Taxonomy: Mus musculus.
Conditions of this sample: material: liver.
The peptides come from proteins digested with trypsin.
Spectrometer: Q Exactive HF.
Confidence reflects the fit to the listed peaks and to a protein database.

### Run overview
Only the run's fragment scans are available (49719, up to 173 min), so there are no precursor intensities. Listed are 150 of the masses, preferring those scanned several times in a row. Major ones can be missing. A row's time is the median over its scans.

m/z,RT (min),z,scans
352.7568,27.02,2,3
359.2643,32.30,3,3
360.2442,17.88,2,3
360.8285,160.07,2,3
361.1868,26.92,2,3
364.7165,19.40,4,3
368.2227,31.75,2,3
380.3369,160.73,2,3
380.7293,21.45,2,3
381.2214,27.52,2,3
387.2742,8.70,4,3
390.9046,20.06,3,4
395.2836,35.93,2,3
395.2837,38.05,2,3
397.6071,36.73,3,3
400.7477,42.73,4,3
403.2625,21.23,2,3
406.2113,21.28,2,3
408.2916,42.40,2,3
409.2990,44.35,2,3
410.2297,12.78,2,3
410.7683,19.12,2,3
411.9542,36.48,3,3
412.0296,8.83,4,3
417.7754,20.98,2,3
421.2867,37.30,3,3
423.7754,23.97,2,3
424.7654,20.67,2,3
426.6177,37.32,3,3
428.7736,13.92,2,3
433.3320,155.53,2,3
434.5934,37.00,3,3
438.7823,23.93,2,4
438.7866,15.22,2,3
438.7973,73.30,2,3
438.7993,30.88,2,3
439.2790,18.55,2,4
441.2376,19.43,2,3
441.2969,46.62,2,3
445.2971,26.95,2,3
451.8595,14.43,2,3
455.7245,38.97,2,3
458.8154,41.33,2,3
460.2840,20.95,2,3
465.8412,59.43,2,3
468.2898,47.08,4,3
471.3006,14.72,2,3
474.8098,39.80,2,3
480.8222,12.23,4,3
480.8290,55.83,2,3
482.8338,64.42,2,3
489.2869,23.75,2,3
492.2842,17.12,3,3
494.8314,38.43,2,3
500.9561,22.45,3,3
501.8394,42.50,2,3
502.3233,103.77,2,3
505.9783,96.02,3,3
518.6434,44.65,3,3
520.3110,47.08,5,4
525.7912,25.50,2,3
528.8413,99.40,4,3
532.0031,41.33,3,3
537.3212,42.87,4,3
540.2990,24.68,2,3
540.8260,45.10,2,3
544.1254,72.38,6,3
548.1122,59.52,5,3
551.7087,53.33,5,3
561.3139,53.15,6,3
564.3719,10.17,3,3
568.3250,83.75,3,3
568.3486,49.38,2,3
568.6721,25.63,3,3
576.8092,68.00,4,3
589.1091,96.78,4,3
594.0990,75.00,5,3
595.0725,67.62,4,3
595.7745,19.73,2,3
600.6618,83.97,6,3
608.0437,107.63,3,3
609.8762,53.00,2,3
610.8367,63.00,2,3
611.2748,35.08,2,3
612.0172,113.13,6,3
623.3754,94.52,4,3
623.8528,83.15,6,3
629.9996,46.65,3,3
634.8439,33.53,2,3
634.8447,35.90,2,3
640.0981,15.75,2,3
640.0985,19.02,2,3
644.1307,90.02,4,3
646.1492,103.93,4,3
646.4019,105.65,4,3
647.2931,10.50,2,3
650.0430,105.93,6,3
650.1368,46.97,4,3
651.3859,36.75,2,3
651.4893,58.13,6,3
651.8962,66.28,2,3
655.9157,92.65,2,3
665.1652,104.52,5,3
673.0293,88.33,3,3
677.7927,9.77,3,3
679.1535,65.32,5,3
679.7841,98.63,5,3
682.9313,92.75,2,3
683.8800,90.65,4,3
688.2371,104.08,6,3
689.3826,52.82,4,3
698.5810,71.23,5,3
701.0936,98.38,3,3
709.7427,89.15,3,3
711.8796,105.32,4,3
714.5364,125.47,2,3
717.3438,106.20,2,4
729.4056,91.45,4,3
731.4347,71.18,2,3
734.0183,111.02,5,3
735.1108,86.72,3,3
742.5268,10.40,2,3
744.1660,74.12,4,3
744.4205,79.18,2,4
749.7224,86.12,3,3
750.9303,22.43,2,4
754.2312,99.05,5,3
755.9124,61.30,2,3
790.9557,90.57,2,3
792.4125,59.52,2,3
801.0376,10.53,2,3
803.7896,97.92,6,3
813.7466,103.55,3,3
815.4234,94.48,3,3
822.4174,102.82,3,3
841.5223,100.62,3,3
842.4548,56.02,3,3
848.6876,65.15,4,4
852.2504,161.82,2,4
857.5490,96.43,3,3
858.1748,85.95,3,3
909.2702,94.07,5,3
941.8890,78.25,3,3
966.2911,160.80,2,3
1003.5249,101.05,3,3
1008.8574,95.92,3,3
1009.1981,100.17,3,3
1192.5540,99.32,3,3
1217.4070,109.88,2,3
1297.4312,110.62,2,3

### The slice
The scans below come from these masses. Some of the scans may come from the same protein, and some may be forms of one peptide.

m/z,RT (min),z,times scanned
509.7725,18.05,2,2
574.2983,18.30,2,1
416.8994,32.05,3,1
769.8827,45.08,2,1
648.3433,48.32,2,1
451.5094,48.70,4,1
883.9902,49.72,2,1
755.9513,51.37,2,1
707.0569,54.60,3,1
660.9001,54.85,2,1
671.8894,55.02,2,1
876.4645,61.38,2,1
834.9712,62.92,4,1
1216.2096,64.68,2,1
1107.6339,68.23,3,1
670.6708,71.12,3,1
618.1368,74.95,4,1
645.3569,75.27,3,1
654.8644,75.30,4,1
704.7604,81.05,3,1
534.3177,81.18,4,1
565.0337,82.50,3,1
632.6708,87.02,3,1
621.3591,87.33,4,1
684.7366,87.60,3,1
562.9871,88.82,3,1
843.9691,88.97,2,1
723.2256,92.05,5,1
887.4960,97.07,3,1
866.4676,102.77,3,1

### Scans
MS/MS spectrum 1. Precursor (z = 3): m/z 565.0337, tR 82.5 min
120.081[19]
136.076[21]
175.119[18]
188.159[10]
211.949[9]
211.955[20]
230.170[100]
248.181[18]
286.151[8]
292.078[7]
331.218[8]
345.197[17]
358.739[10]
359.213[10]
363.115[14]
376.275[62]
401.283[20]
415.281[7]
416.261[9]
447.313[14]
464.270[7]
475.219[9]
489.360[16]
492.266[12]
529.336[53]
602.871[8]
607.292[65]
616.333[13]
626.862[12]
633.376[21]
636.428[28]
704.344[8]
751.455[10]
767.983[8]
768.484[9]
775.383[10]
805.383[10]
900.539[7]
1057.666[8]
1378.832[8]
Putative peptide: [TMT6plex]-EK[TMT6plex]LLDFIK[TMT6plex]
Estimated confidence: 99%
Source protein: Protein disulfide-isomerase (P4hb, P09103)
Explained peaks:
376.275,y1
489.360,y2
636.428,y3
751.455,y4
359.213,b1
358.739,b2++
415.281,b3++
1057.666,b5
529.336,b5++
602.871,b6++
331.218,a1
120.081,immonium F
230.170,whole tag

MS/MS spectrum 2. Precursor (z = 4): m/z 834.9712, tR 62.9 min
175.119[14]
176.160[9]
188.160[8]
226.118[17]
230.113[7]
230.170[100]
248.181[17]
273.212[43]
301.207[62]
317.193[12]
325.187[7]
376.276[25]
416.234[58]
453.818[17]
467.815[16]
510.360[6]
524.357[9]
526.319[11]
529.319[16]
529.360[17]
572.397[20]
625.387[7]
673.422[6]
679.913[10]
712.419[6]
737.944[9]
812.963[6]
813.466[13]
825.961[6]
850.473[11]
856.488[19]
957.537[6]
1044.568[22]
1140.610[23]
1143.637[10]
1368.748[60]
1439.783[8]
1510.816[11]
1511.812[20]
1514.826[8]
Putative peptide: [TMT6plex]-IK[TMT6plex]PHLM[Oxidation]SQEVPEDWDK[TMT6plex]QPVK[TMT6plex]
Estimated confidence: 90%
Source protein: Protein disulfide-isomerase (P4hb, P09103)
Explained peaks:
376.276,y1
572.397,y3
529.360,y5++
679.913,y7++
850.473,y10++
467.815,b4++
524.357,b5++
230.170,whole tag
Looks chimeric with: [TMT6plex]-APQVSTPTLVEAAR (2+), giving y1 175.119, y3 317.193, b3 526.319, b4 625.387, b5 712.419, b6 813.466, y8 856.488, y9 957.537, y10 1044.568, y11 1143.637, y13 1368.748

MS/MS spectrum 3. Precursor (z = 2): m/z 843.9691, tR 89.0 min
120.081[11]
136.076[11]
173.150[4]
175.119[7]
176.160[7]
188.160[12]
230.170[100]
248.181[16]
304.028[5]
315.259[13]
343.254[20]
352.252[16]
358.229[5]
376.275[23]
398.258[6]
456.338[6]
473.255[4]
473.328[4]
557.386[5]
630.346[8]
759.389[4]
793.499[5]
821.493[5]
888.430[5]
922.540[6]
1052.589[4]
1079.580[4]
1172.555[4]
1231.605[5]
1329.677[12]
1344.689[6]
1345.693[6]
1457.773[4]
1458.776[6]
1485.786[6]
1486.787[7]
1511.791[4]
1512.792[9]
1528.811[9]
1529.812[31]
Putative peptide: [TMT6plex]-LITLEEEMTK[TMT6plex] with a sodium ion in place of a proton (+21.982 Da); the site is not settled
Estimated confidence: 90%
Source protein: Protein disulfide-isomerase (P4hb, P09103)
Explained peaks:
376.275,y1
759.389,y4
888.430,y5
1231.605,y8
1344.689,y9
343.254,b1
456.338,b2
557.386,b3
1079.580,b7
315.259,a1
230.170,whole tag
1345.693,y9 isotope

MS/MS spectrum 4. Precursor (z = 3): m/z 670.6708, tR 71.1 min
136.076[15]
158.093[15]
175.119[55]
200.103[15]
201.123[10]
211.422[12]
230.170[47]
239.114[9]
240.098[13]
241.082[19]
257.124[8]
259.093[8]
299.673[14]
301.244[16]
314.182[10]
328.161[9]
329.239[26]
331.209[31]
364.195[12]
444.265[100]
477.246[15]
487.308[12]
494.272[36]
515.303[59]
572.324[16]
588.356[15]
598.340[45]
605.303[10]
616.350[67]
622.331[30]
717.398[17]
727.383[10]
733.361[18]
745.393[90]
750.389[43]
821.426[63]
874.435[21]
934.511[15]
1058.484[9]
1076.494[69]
Putative peptide: [TMT6plex]-VDATEESDLAQQYGVR
Estimated confidence: 99%
Source protein: Protein disulfide-isomerase (P4hb, P09103)
Explained peaks:
175.119,y1
331.209,y3
494.272,y4
622.331,y5
750.389,y6
821.426,y7
934.511,y8
329.239,b1
444.265,b2
515.303,b3
616.350,b4
745.393,b5
874.435,b6
1076.494,b8
158.093,y1-NH3
314.182,y3-NH3
477.246,y4-NH3
605.303,y5-NH3
733.361,y6-NH3
598.340,b4-H2O
727.383,b5-H2O
1058.484,b8-H2O
301.244,a1
487.308,a3
588.356,a4
717.398,a5
200.103,int AQ
241.082,int EE-H2O
257.124,int QQ
259.093,int EE
328.161,int AQQ
136.076,immonium Y
230.170,whole tag

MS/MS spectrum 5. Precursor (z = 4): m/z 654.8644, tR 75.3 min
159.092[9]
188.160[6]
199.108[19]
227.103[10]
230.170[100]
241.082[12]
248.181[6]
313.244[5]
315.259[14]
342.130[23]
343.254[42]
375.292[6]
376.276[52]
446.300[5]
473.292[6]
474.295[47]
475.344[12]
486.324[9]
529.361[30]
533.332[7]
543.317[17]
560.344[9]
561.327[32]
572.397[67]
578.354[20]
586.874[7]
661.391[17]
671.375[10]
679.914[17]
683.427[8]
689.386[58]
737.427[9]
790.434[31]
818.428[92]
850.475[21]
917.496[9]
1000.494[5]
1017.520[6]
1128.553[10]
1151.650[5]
Compared with scan 2, this peptide measures about 720.43 Da lighter. Shared peaks include scan 2's y1, y3, y5++, y7++ and y10++.
Putative peptide: [TMT6plex]-LMSQEVPEDWDK[TMT6plex]QPVK[TMT6plex]
Estimated confidence: 99%
Source protein: Protein disulfide-isomerase (P4hb, P09103)
Explained peaks:
376.276,y1
475.344,y2
572.397,y3
529.361,y5++
586.874,y6++
679.914,y7++
737.427,y8++
850.475,y10++
343.254,b1
474.295,b2
561.327,b3
689.386,b4
818.428,b5
917.496,b6
683.427,y4-NH3
543.317,b3-H2O
671.375,b4-H2O
315.259,a1
446.300,a2
533.332,a3
661.391,a4
790.434,a5
199.108,int PE-CO
227.103,int PE
342.130,int PED
473.292,int DK[TMT6plex]
486.324,int K[TMT6plex]Q
1000.494,int PEDWDK[TMT6plex]
159.092,immonium W
230.170,whole tag

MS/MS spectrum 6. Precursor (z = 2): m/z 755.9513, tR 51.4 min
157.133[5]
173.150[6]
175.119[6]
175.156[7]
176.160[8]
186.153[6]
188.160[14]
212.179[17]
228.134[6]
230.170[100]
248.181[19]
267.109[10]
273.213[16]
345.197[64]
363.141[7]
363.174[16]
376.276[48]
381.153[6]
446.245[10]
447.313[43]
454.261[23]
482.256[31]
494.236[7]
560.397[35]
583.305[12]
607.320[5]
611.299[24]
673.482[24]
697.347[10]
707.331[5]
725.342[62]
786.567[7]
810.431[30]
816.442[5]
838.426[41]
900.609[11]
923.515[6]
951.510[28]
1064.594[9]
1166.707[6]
Putative peptide: [TMT6plex]-DHENIIIAK[TMT6plex]
Estimated confidence: 99%
Source protein: Protein disulfide-isomerase (P4hb, P09103)
Explained peaks:
376.276,y1
447.313,y2
560.397,y3
673.482,y4
786.567,y5
900.609,y6
1166.707,y8
345.197,b1
482.256,b2
611.299,b3
725.342,b4
363.174,b4++
838.426,b5
951.510,b6
1064.594,b7
707.331,b4-H2O
454.261,a2
583.305,a3
697.347,a4
810.431,a5
923.515,a6
228.134,int NI
267.109,int HE
363.141,int HEN-H2O
381.153,int HEN
494.236,int HENI
230.170,whole tag

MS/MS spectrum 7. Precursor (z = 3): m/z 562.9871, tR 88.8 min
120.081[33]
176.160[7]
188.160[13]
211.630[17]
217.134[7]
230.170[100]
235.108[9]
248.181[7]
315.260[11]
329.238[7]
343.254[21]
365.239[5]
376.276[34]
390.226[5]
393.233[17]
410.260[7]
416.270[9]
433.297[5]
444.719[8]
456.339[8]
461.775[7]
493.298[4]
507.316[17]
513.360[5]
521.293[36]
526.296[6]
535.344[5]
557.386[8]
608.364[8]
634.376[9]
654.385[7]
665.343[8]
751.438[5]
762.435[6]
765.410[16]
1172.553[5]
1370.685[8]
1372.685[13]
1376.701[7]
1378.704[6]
The same neutral mass as scan 3, in a different charge state and at about the same time. A modification may sit on another residue here, which would move the fragments between the two sites. The peaks in common include that scan's b1, b2, b3 and y1.
Putative peptide: [TMT6plex]-LITLEEEMTK[TMT6plex] with a sodium ion in place of a proton (+21.982 Da); the site is not settled
Estimated confidence: 90%
Source protein: Protein disulfide-isomerase (P4hb, P09103)
Explained peaks:
376.276,y1
608.364,y3
444.719,y5++
343.254,b1
456.339,b2
557.386,b3
315.260,a1
230.170,whole tag

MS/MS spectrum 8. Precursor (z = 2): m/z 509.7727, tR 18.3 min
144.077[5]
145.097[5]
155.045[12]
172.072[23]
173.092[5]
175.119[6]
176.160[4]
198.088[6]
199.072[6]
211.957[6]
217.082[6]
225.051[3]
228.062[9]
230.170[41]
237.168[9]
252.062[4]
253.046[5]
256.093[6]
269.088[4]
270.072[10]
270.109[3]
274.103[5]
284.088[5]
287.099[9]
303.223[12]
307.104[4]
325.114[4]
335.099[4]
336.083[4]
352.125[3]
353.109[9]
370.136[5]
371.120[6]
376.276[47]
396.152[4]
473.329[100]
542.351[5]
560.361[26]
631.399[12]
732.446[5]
Putative peptide: NGDTASPK[TMT6plex]
Estimated confidence: 99%
Source protein: Protein disulfide-isomerase (P4hb, P09103)
Explained peaks:
376.276,y1
473.329,y2
560.361,y3
631.399,y4
732.446,y5
172.072,b2
287.099,b3
542.351,y3-H2O
155.045,b2-NH3
269.088,b3-H2O
270.072,b3-NH3
370.136,b4-H2O
371.120,b4-NH3
144.077,a2
145.097,int TA-CO
173.092,int TA
199.072,int DT-H2O
217.082,int DT
256.093,int GDT-H2O
274.103,int GDT
230.170,whole tag

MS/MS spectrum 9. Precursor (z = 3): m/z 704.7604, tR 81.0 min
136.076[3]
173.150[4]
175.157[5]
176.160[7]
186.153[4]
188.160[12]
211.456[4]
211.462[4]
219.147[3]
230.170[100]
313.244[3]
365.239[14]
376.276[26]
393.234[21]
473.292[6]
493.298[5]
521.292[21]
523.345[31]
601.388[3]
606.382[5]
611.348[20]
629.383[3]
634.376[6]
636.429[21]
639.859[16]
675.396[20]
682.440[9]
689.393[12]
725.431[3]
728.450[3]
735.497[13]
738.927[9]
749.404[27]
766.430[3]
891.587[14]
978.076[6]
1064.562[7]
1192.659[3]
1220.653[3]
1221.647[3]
Putative peptide: [TMT6plex]-YQLDK[TMT6plex]DGVVLFK[TMT6plex]
Estimated confidence: 99%
Source protein: Protein disulfide-isomerase (P4hb, P09103)
Explained peaks:
376.276,y1
523.345,y2
636.429,y3
735.497,y4
891.587,y6
682.440,y8++
393.234,b1
521.292,b2
634.376,b3
749.404,b4
611.348,b6++
639.859,b7++
689.393,b8++
738.927,b9++
365.239,a1
493.298,a2
606.382,a3
473.292,int DK[TMT6plex]
629.383,int K[TMT6plex]DGV
136.076,immonium Y
230.170,whole tag

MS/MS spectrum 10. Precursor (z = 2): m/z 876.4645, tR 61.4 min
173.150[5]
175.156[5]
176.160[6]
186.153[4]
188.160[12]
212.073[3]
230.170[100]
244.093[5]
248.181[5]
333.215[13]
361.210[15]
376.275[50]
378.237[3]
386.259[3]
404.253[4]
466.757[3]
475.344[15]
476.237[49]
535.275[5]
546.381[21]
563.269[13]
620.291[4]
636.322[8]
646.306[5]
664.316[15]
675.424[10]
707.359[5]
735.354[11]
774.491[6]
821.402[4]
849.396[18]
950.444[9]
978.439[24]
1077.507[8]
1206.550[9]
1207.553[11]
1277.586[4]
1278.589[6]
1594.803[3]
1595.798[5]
Putative peptide: [TMT6plex]-MDSTANEVEAVK[TMT6plex]
Estimated confidence: 99%
Source protein: Protein disulfide-isomerase (P4hb, P09103)
Explained peaks:
376.275,y1
475.344,y2
546.381,y3
675.424,y4
774.491,y5
361.210,b1
476.237,b2
563.269,b3
664.316,b4
735.354,b5
849.396,b6
978.439,b7
1077.507,b8
1206.550,b9
1277.586,b10
646.306,b4-H2O
333.215,a1
535.275,a3
636.322,a4
707.359,a5
821.402,a6
950.444,a7
244.093,int NE
230.170,whole tag
1207.553,b9 isotope

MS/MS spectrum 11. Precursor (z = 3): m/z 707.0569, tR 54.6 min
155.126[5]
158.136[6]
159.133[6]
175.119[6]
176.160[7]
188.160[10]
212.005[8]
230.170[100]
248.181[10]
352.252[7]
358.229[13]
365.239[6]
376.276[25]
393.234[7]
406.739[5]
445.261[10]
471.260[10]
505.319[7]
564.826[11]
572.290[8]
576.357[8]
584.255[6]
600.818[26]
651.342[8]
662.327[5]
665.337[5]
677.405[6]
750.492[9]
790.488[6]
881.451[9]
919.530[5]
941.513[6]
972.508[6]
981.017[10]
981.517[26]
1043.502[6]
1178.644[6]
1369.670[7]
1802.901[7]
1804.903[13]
Putative peptide: [TMT6plex]-YK[TMT6plex]PESDELTAEK[TMT6plex], carrying a sodium ion in place of a proton (+21.982 Da) at an undetermined site
Estimated confidence: 90%
Source protein: Protein disulfide-isomerase (P4hb, P09103)
Explained peaks:
376.276,y1
505.319,y2
576.357,y3
677.405,y4
790.488,y5
941.513,y6
471.260,y6++
572.290,y8++
1369.670,y10
393.234,b1
750.492,b2
1178.644,b6
665.337,b7++
365.239,a1
230.170,whole tag

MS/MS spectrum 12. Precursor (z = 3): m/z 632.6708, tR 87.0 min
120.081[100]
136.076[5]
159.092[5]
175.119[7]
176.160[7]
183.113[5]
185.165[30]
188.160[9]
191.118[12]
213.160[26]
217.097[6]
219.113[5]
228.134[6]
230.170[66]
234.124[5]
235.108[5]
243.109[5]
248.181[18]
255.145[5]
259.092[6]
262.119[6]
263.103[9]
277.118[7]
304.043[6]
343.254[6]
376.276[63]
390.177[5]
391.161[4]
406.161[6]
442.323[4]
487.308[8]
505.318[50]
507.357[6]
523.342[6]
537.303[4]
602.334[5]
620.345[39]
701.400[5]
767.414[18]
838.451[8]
Putative peptide: VLVGANFEEVAFDEK[TMT6plex]
Estimated confidence: 99%
Source protein: Protein disulfide-isomerase (P4hb, P09103)
Explained peaks:
376.276,y1
505.318,y2
620.345,y3
767.414,y4
838.451,y5
213.160,b2
701.400,b7
487.308,y2-H2O
602.334,y3-H2O
537.303,b6-NH3
185.165,a2
191.118,int AF-CO
219.113,int AF
228.134,int VGA
234.124,int NF-CO
235.108,int FD-CO
243.109,int GAN
259.092,int EE
262.119,int NF
263.103,int FD
277.118,int FE
390.177,int GANF
391.161,int NFE
406.161,int FEE
120.081,immonium F
230.170,whole tag

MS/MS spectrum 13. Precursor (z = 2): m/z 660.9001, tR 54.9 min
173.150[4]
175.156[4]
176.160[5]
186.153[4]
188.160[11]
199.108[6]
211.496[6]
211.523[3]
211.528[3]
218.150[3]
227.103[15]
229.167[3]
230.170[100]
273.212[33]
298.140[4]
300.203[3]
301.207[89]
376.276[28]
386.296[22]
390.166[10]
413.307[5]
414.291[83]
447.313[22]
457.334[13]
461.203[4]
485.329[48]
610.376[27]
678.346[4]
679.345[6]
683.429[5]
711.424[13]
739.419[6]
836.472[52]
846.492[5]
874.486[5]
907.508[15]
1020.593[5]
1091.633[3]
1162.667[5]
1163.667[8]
Putative peptide: [TMT6plex]-ALAPEYAK[TMT6plex]
Estimated confidence: 99%
Source protein: Protein disulfide-isomerase (P4hb, P09103)
Explained peaks:
376.276,y1
447.313,y2
610.376,y3
739.419,y4
836.472,y5
907.508,y6
1020.593,y7
301.207,b1
414.291,b2
485.329,b3
711.424,b5
874.486,b6
273.212,a1
386.296,a2
457.334,a3
683.429,a5
846.492,a6
199.108,int PE-CO
227.103,int PE
298.140,int APE
390.166,int PEY
461.203,int APEY
230.170,whole tag

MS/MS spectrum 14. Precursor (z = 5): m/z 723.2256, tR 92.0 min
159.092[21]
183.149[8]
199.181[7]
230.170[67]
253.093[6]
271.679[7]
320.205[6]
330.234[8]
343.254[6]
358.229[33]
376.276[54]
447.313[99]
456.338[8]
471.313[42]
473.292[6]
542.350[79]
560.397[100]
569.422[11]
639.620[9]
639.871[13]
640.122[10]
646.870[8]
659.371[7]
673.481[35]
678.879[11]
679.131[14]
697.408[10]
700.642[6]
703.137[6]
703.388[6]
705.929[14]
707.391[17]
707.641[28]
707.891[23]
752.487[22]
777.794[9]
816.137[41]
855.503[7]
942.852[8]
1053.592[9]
Compared with scan 6, the neutral mass is about 2101.20 Da heavier. Shared peaks include that scan's y1, y2, y3 and y4.
Putative peptide: [TMT6plex]-QLAPIWDK[TMT6plex]LGETYK[TMT6plex]DHENIIIAK[TMT6plex]
Estimated confidence: 99%
Source protein: Protein disulfide-isomerase (P4hb, P09103)
Explained peaks:
376.276,y1
447.313,y2
560.397,y3
673.481,y4
358.229,b1
471.313,b2
542.350,b3
752.487,b5
1053.592,b7
705.929,b8++
855.503,b11++
777.794,b14+++
816.137,b15+++
942.852,b18+++
330.234,a1
253.093,int DH
473.292,int DK[TMT6plex]
659.371,int WDK[TMT6plex]
159.092,immonium W
230.170,whole tag

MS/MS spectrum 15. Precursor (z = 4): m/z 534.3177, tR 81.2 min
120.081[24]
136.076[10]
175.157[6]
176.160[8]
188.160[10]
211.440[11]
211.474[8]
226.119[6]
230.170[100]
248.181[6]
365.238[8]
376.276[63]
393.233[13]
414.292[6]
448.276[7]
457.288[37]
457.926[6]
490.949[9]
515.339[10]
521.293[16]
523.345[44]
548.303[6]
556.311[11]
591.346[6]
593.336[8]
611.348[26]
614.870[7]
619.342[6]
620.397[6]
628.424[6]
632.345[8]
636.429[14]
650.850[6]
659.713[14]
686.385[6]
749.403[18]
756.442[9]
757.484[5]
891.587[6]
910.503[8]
Relative to scan 9, the neutral mass is about 21.98 Da heavier. Shared peaks include scan 9's b1, b2, b4, y1, y2, y3 and y6. Shifted by that mass, divided by the ion's charge: that scan's b7++ to 650.850.
Putative peptide: [TMT6plex]-YQLDK[TMT6plex]DGVVLFK[TMT6plex], carrying a sodium ion in place of a proton (+21.982 Da) at an undetermined site
Estimated confidence: 90%
Source protein: Protein disulfide-isomerase (P4hb, P09103)
Explained peaks:
376.276,y1
523.345,y2
636.429,y3
891.587,y6
393.233,b1
521.293,b2
749.403,b4
650.850,b7++
365.238,a1
120.081,immonium F
136.076,immonium Y
230.170,whole tag

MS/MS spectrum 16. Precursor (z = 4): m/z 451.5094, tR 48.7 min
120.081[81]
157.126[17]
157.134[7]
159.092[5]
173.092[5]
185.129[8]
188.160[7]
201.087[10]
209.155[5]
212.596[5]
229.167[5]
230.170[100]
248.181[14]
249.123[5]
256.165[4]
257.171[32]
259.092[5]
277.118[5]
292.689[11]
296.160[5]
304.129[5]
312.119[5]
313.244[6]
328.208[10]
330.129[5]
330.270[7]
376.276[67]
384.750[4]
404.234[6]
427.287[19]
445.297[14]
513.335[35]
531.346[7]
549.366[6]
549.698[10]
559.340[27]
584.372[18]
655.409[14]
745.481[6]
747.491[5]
Putative peptide: K[TMT6plex]SNFEEALAAHK[TMT6plex]
Estimated confidence: 95%
Source protein: Protein disulfide-isomerase (P4hb, P09103)
Explained peaks:
376.276,y1
513.335,y2
257.171,y2++
584.372,y3
292.689,y3++
655.409,y4
328.208,y4++
384.750,y5++
445.297,b2
559.340,b3
427.287,b2-H2O
330.270,a1
531.346,a3
157.134,int AL-CO
173.092,int EA-CO
185.129,int AL
201.087,int EA
249.123,int FE-CO
256.165,int ALA
259.092,int EE
277.118,int FE
312.119,int EEA-H2O
330.129,int EEA
120.081,immonium F
230.170,whole tag

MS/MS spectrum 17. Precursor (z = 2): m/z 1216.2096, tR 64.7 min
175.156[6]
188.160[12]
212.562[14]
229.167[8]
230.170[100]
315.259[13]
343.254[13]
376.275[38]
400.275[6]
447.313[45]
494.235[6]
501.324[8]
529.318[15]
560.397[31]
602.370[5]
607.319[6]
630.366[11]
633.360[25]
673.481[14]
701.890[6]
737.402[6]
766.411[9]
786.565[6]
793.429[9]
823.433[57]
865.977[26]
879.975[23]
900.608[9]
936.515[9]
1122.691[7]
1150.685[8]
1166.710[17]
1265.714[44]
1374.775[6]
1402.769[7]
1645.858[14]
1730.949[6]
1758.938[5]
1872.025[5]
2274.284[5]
Against scan 6, the neutral mass is about 920.52 Da heavier. Recurring here: that scan's y1, y2, y3, y4, y5, y6 and y8. Shifted by that mass, divided by the ion's charge: scan 6's b1 to 1265.714 (b7 here), b2 to 1402.769 (b8 here), b4 to 1645.858 (b10 here), b4++ to 823.433 (b10++ here), b5 to 1758.938 (b11 here).
Putative peptide: [TMT6plex]-LGETYK[TMT6plex]DHENIIIAK[TMT6plex]
Estimated confidence: 99%
Source protein: Protein disulfide-isomerase (P4hb, P09103)
Explained peaks:
376.275,y1
447.313,y2
560.397,y3
673.481,y4
786.565,y5
900.608,y6
1166.710,y8
343.254,b1
400.275,b2
529.318,b3
630.366,b4
793.429,b5
1150.685,b6
1265.714,b7
633.360,b7++
1402.769,b8
701.890,b8++
766.411,b9++
1645.858,b10
823.433,b10++
1758.938,b11
879.975,b11++
1872.025,b12
936.515,b12++
315.259,a1
501.324,a3
602.370,a4
1122.691,a6
1374.775,a8
1730.949,a11
494.235,int HENI
737.402,int TYK[TMT6plex]D
230.170,whole tag

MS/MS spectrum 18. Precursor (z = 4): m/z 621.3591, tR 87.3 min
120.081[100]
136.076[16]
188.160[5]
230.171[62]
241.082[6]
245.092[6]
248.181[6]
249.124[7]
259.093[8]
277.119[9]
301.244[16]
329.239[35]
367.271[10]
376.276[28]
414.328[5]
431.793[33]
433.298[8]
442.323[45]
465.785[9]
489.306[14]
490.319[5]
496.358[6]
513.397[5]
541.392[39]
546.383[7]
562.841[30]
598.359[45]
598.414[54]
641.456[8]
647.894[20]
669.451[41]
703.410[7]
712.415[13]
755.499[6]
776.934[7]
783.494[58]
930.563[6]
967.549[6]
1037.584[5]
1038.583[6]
Putative peptide: [TMT6plex]-VLVGANFEEVAFDEK[TMT6plex]K[TMT6plex]
Estimated confidence: 99%
Source protein: Protein disulfide-isomerase (P4hb, P09103)
Explained peaks:
376.276,y1
367.271,y2++
431.793,y3++
489.306,y4++
562.841,y5++
598.359,y6++
647.894,y7++
712.415,y8++
776.934,y9++
329.239,b1
442.323,b2
541.392,b3
598.414,b4
669.451,b5
783.494,b6
930.563,b7
703.410,y8-H2O++
301.244,a1
414.328,a2
513.397,a3
641.456,a5
755.499,a6
241.082,int EE-H2O
249.124,int FE-CO
259.093,int EE
277.119,int FE
120.081,immonium F
230.171,whole tag

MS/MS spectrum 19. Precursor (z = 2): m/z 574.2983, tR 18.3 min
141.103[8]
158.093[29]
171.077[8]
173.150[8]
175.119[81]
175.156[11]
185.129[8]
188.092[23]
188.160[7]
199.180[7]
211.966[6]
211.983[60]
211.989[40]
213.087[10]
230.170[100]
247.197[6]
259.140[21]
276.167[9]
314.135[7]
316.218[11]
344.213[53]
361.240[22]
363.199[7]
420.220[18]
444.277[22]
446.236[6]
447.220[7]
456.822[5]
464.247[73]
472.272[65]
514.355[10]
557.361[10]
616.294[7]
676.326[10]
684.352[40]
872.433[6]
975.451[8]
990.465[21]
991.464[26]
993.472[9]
Putative peptide: [TMT6plex]-NQPDTSTR
Estimated confidence: 99%
Source protein: FAD-linked sulfhydryl oxidase ALR (Gfer, P56213)
Explained peaks:
175.119,y1
276.167,y2
363.199,y3
464.247,y4
676.326,y6
344.213,b1
472.272,b2
684.352,b4
872.433,b6
158.093,y1-NH3
259.140,y2-NH3
446.236,y4-H2O
447.220,y4-NH3
316.218,a1
444.277,a2
213.087,int PD
314.135,int PDT
230.170,whole tag

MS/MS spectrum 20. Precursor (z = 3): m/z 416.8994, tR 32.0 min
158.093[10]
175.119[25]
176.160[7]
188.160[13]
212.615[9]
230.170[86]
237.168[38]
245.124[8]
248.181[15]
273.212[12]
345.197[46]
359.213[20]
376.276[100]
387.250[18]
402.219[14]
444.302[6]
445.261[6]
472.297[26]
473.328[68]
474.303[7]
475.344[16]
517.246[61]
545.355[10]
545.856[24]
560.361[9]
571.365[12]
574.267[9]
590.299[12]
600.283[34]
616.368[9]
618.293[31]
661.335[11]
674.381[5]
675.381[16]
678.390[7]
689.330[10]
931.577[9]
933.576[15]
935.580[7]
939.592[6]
Compared with scan 8, this peptide measures about 230.15 Da heavier. Recurring here: scan 8's y1, y2 and y3. Moved by the same mass: that scan's b2 to 402.219, b3 to 517.246.
Putative peptide: [TMT6plex]-N[Deamidated]GDTASPK[TMT6plex]
Estimated confidence: 99%
Source protein: Protein disulfide-isomerase (P4hb, P09103)
Explained peaks:
376.276,y1
473.328,y2
237.168,y2++
560.361,y3
345.197,b1
402.219,b2
517.246,b3
618.293,b4
689.330,b5
600.283,b4-H2O
590.299,a4
661.335,a5
230.170,whole tag

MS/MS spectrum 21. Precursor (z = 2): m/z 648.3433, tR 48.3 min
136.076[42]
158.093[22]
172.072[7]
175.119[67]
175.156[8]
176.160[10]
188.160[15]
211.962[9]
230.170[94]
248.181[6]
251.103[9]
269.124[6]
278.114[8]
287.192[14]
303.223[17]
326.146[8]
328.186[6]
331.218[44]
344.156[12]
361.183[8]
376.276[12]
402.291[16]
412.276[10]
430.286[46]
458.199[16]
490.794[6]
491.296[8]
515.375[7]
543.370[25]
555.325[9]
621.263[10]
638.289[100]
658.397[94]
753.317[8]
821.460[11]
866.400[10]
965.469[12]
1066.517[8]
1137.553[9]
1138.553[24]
Putative peptide: [TMT6plex]-TVIDYNGER
Estimated confidence: 99%
Source protein: Protein disulfide-isomerase (P4hb, P09103)
Explained peaks:
175.119,y1
361.183,y3
638.289,y5
753.317,y6
866.400,y7
965.469,y8
331.218,b1
430.286,b2
543.370,b3
658.397,b4
821.460,b5
158.093,y1-NH3
344.156,y3-NH3
458.199,y4-NH3
621.263,y5-NH3
412.276,b2-H2O
303.223,a1
402.291,a2
515.375,a3
172.072,int NG
278.114,int YN
328.186,int VID
136.076,immonium Y
230.170,whole tag

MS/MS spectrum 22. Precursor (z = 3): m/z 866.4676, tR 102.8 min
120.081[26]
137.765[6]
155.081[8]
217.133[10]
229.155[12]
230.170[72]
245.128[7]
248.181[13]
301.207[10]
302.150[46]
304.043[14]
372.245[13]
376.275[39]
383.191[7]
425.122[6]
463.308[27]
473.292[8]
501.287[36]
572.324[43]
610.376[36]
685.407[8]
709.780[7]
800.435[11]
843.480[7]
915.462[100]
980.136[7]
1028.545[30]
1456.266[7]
Putative peptide: [TMT6plex]-AAEAIDDIPFGITSNSGVFSK[TMT6plex]
Estimated confidence: 99%
Source protein: Protein disulfide-isomerase (P4hb, P09103)
Explained peaks:
376.275,y1
463.308,y2
610.376,y3
301.207,b1
372.245,b2
501.287,b3
572.324,b4
685.407,b5
800.435,b6
915.462,b7
1028.545,b8
473.292,a3
217.133,int PF-CO
245.128,int PF
302.150,int PFG
120.081,immonium F
230.170,whole tag

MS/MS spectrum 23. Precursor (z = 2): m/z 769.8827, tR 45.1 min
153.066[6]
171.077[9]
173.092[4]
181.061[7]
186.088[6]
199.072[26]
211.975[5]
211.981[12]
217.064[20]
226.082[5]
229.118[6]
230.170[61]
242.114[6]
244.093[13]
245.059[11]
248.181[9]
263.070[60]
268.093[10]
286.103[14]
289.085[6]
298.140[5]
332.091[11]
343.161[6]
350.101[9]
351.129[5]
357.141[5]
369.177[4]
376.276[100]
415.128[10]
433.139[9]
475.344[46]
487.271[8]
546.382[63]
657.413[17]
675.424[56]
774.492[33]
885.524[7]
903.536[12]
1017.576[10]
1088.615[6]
Relative to scan 10, the neutral mass is about 213.16 Da lighter. Recurring here: that scan's y1, y2, y3, y4 and y5. Shifted by that mass: scan 10's b2 to 263.070, b3 to 350.101.
Putative peptide: M[Oxidation]DSTANEVEAVK[TMT6plex]
Estimated confidence: 99%
Source protein: Protein disulfide-isomerase (P4hb, P09103)
Explained peaks:
376.276,y1
475.344,y2
546.382,y3
675.424,y4
774.492,y5
903.536,y6
1017.576,y7
1088.615,y8
263.070,b2
350.101,b3
657.413,y4-H2O
885.524,y6-H2O
199.072,b2-CH4SO
245.059,b2-H2O
286.103,b3-CH4SO
332.091,b3-H2O
433.139,b4-H2O
173.092,int TA
186.088,int AN
226.082,int NE-H2O
229.118,int EV
244.093,int NE
343.161,int NEV
230.170,whole tag

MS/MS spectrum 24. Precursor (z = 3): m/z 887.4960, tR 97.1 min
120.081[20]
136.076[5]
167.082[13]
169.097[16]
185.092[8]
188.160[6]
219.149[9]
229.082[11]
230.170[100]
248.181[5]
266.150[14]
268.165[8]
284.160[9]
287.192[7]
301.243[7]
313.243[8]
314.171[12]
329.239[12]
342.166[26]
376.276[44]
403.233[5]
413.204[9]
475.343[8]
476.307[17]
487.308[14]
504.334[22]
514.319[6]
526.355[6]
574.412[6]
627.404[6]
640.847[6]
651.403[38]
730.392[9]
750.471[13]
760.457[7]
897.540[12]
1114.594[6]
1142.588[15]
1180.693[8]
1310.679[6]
Putative peptide: [Acetyl]-ADLANEEK[TMT6plex]PAVAPSVFVFQK[TMT6plex]
Estimated confidence: 99%
Source protein: Ran-binding protein 3 (Ranbp3, Q9CT10)
Explained peaks:
376.276,y1
504.334,y2
651.403,y3
750.471,y4
897.540,y5
1180.693,y8
229.082,b2
342.166,b3
413.204,b4
1142.588,b8
1310.679,b10
487.308,y2-NH3
314.171,a3
1114.594,a8
167.082,int PS-H2O
169.097,int PA
185.092,int PS
266.150,int PSV-H2O
268.165,int PAV
284.160,int PSV
526.355,int K[TMT6plex]PA
730.392,int NEEK[TMT6plex]
120.081,immonium F
230.170,whole tag

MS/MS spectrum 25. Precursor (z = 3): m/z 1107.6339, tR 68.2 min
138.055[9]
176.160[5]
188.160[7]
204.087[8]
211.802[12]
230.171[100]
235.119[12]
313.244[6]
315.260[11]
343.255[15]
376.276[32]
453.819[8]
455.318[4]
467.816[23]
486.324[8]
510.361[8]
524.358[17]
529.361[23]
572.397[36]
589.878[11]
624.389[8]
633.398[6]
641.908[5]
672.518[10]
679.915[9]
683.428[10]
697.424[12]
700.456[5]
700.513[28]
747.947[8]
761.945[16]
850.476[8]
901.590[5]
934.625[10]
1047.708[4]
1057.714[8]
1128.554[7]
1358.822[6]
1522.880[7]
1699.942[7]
Relative to scan 2, the neutral mass is about 15.98 Da lighter. The peaks in common include that scan's b4++, b5++, y1, y3, y5++, y7++ and y10++.
Putative peptide: [TMT6plex]-IK[TMT6plex]PHLMSQEVPEDWDK[TMT6plex]QPVK[TMT6plex]
Estimated confidence: 99%
Source protein: Protein disulfide-isomerase (P4hb, P09103)
Explained peaks:
376.276,y1
572.397,y3
700.456,y4
1057.714,y5
529.361,y5++
1358.822,y7
679.915,y7++
1699.942,y10
850.476,y10++
343.255,b1
700.513,b2
934.625,b4
467.816,b4++
1047.708,b5
524.358,b5++
589.878,b6++
633.398,b7++
697.424,b8++
1522.880,b9
761.945,b9++
683.428,y4-NH3
624.389,b7-H2O++
315.260,a1
672.518,a2
235.119,int PH
455.318,int K[TMT6plex]P
486.324,int K[TMT6plex]Q
230.171,whole tag

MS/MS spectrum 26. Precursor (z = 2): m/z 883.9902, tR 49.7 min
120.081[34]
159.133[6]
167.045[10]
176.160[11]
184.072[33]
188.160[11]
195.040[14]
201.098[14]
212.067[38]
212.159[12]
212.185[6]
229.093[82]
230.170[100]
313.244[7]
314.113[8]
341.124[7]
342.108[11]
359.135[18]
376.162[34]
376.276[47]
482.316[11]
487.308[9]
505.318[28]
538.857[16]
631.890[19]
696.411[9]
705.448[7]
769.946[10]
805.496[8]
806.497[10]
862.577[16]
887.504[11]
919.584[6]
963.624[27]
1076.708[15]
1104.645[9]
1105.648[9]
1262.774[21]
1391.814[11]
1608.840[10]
Putative peptide: NNFEGEITK[TMT6plex]EK[TMT6plex]
Estimated confidence: 99%
Source protein: Protein disulfide-isomerase (P4hb, P09103)
Explained peaks:
376.276,y1
505.318,y2
862.577,y3
963.624,y4
1076.708,y5
538.857,y5++
1262.774,y7
631.890,y7++
1391.814,y8
696.411,y8++
769.946,y9++
229.093,b2
376.162,b3
487.308,y2-H2O
212.067,b2-NH3
359.135,b3-NH3
201.098,a2
120.081,immonium F
230.170,whole tag

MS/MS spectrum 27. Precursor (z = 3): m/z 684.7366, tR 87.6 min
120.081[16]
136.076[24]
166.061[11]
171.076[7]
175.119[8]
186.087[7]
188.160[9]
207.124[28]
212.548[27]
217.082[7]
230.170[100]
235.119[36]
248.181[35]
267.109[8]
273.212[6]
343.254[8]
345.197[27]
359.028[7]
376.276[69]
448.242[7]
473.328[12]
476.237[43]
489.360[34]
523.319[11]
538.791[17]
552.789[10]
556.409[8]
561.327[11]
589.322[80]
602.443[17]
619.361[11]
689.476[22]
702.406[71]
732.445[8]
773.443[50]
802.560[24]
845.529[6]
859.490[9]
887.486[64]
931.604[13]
Putative peptide: [TMT6plex]-DMLLANPHELSLLK[TMT6plex]
Estimated confidence: 99%
Source protein: Protein DDI1 homolog 2 (Ddi2, A2ADY9)
Explained peaks:
376.276,y1
489.360,y2
602.443,y3
689.476,y4
802.560,y5
931.604,y6
732.445,y11++
345.197,b1
476.237,b2
589.322,b3
702.406,b4
773.443,b5
887.486,b6
552.789,b8-NH3++
448.242,a2
561.327,a3
859.490,a6
186.087,int AN
207.124,int PH-CO
235.119,int PH
267.109,int HE
230.170,whole tag

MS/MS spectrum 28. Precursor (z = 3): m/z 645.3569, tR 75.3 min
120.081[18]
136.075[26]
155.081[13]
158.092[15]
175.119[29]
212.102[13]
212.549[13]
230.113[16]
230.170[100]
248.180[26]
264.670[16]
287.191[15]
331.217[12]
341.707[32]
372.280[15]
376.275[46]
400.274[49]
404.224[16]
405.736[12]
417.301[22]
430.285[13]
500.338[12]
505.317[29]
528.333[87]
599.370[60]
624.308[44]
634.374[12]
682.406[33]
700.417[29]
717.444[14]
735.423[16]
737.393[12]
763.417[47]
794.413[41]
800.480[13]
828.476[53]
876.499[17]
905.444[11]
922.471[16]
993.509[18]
Putative peptide: [TMT6plex]-GLQATQLAQGLGYTGAR
Estimated confidence: 90%
Source protein: Thiosulfate sulfurtransferase (rhodanese)-like domain containing 1 (Tstd1, E9PY03)
Explained peaks:
175.119,y1
404.224,y4
624.308,y6
737.393,y7
794.413,y8
922.471,y9
993.509,y10
287.191,b1
400.274,b2
528.333,b3
599.370,b4
700.417,b5
828.476,b6
158.092,y1-NH3
905.444,y9-NH3
682.406,b5-H2O
372.280,a2
500.338,a3
800.480,a6
212.102,int TQ-H2O
230.113,int TQ
136.075,immonium Y
230.170,whole tag

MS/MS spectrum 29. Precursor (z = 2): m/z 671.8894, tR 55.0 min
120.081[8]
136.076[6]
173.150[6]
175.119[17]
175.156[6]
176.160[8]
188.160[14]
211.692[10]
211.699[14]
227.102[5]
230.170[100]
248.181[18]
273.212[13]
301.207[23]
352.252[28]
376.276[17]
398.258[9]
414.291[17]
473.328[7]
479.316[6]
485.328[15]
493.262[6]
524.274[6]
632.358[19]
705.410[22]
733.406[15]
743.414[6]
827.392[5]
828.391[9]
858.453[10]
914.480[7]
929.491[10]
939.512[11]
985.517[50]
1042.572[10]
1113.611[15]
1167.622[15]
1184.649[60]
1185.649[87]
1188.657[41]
Relative to scan 13, the neutral mass is about 21.98 Da heavier. Recurring here: that scan's b1, b2, b3 and y1. Shifted by that mass: that scan's b5 to 733.406, y5 to 858.453, y6 to 929.491, y7 to 1042.572.
Putative peptide: [TMT6plex]-ALAPEYAK[TMT6plex] and a sodium ion in place of a proton (+21.982 Da), position not fixed by the fragments
Estimated confidence: 90%
Source protein: Protein disulfide-isomerase (P4hb, P09103)
Explained peaks:
376.276,y1
858.453,y5
929.491,y6
1042.572,y7
301.207,b1
414.291,b2
485.328,b3
733.406,b5
273.212,a1
705.410,a5
136.076,immonium Y
230.170,whole tag

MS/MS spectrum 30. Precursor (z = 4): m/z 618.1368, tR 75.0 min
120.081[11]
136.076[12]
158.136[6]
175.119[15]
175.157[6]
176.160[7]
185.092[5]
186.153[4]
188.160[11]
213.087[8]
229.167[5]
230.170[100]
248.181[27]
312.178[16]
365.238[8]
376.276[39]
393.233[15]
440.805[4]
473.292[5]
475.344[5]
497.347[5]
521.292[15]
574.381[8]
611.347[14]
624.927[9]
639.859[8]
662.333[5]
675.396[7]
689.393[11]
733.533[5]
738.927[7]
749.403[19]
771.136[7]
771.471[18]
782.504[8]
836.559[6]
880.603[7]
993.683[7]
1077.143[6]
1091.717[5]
Against scan 9, the neutral mass is about 357.26 Da heavier. Shared peaks include scan 9's b1, b2, b4, b6++, b7++, b8++, b9++ and y1. Moved by the same mass: scan 9's y2 to 880.603 (y3 here), y3 to 993.683 (y4 here).
Putative peptide: [TMT6plex]-YQLDK[TMT6plex]DGVVLFK[TMT6plex]K[TMT6plex]
Estimated confidence: 99%
Source protein: Protein disulfide-isomerase (P4hb, P09103)
Explained peaks:
376.276,y1
733.533,y2
880.603,y3
440.805,y3++
993.683,y4
497.347,y4++
624.927,y7++
574.381,y9+++
393.233,b1
521.292,b2
749.403,b4
611.347,b6++
639.859,b7++
689.393,b8++
738.927,b9++
365.238,a1
473.292,int DK[TMT6plex]
120.081,immonium F
136.076,immonium Y
230.170,whole tag

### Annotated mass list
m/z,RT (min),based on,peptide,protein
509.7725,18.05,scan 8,NGDTASPK[TMT6plex],P4hb
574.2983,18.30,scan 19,[TMT6plex]-NQPDTSTR,Gfer
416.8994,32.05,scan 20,[TMT6plex]-N[Deamidated]GDTASPK[TMT6plex],P4hb
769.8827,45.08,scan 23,M[Oxidation]DSTANEVEAVK[TMT6plex],P4hb
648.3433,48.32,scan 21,[TMT6plex]-TVIDYNGER,P4hb
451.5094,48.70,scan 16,K[TMT6plex]SNFEEALAAHK[TMT6plex],P4hb
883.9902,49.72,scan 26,NNFEGEITK[TMT6plex]EK[TMT6plex],P4hb
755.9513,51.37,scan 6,[TMT6plex]-DHENIIIAK[TMT6plex],P4hb
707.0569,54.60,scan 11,[TMT6plex]-YK[TMT6plex]PESDELTAEK[TMT6plex] with a sodium ion in place of a proton (+21.982 Da) (unlocalised),P4hb
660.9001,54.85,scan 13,[TMT6plex]-ALAPEYAK[TMT6plex],P4hb
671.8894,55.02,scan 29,"[TMT6plex]-ALAPEYAK[TMT6plex] and a sodium ion in place of a proton (+21.982 Da), position not fixed by the fragments",P4hb
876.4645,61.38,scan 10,[TMT6plex]-MDSTANEVEAVK[TMT6plex],P4hb
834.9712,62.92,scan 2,[TMT6plex]-IK[TMT6plex]PHLM[Oxidation]SQEVPEDWDK[TMT6plex]QPVK[TMT6plex],P4hb
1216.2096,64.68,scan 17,[TMT6plex]-LGETYK[TMT6plex]DHENIIIAK[TMT6plex],P4hb
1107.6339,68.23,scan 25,[TMT6plex]-IK[TMT6plex]PHLMSQEVPEDWDK[TMT6plex]QPVK[TMT6plex],P4hb
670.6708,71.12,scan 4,[TMT6plex]-VDATEESDLAQQYGVR,P4hb
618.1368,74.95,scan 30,[TMT6plex]-YQLDK[TMT6plex]DGVVLFK[TMT6plex]K[TMT6plex],P4hb
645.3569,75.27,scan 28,[TMT6plex]-GLQATQLAQGLGYTGAR,Tstd1
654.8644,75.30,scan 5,[TMT6plex]-LMSQEVPEDWDK[TMT6plex]QPVK[TMT6plex],P4hb
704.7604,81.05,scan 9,[TMT6plex]-YQLDK[TMT6plex]DGVVLFK[TMT6plex],P4hb
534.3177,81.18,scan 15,[TMT6plex]-YQLDK[TMT6plex]DGVVLFK[TMT6plex] with a sodium ion in place of a proton (+21.982 Da); the site is not settled,P4hb
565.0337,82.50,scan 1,[TMT6plex]-EK[TMT6plex]LLDFIK[TMT6plex],P4hb
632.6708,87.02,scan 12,VLVGANFEEVAFDEK[TMT6plex],P4hb
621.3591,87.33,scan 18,[TMT6plex]-VLVGANFEEVAFDEK[TMT6plex]K[TMT6plex],P4hb
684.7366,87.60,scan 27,[TMT6plex]-DMLLANPHELSLLK[TMT6plex],Ddi2
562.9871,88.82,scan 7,[TMT6plex]-LITLEEEMTK[TMT6plex] + a sodium ion in place of a proton (+21.982 Da) (site open),P4hb
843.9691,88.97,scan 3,"[TMT6plex]-LITLEEEMTK[TMT6plex] and a sodium ion in place of a proton (+21.982 Da), position not fixed by the fragments",P4hb
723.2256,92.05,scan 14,[TMT6plex]-QLAPIWDK[TMT6plex]LGETYK[TMT6plex]DHENIIIAK[TMT6plex],P4hb
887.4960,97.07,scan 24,[Acetyl]-ADLANEEK[TMT6plex]PAVAPSVFVFQK[TMT6plex],Ranbp3
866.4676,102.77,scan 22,[TMT6plex]-AAEAIDDIPFGITSNSGVFSK[TMT6plex],P4hb

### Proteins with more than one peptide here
- Scans 1, 2, 3, 4, 5, 6, 7, 8, 9, 10, 11, 12, 13, 14, 15, 16, 17, 18, 20, 21, 22, 23, 25, 26, 29 and 30: 20 peptides of Protein disulfide-isomerase (P4hb, P09103). These scans cover residues 33-44, 60-67, 84-99, 109-116, 177-210, 216-232, 319-340, 353-388, 404-438 and 455-463 of its 509 residues.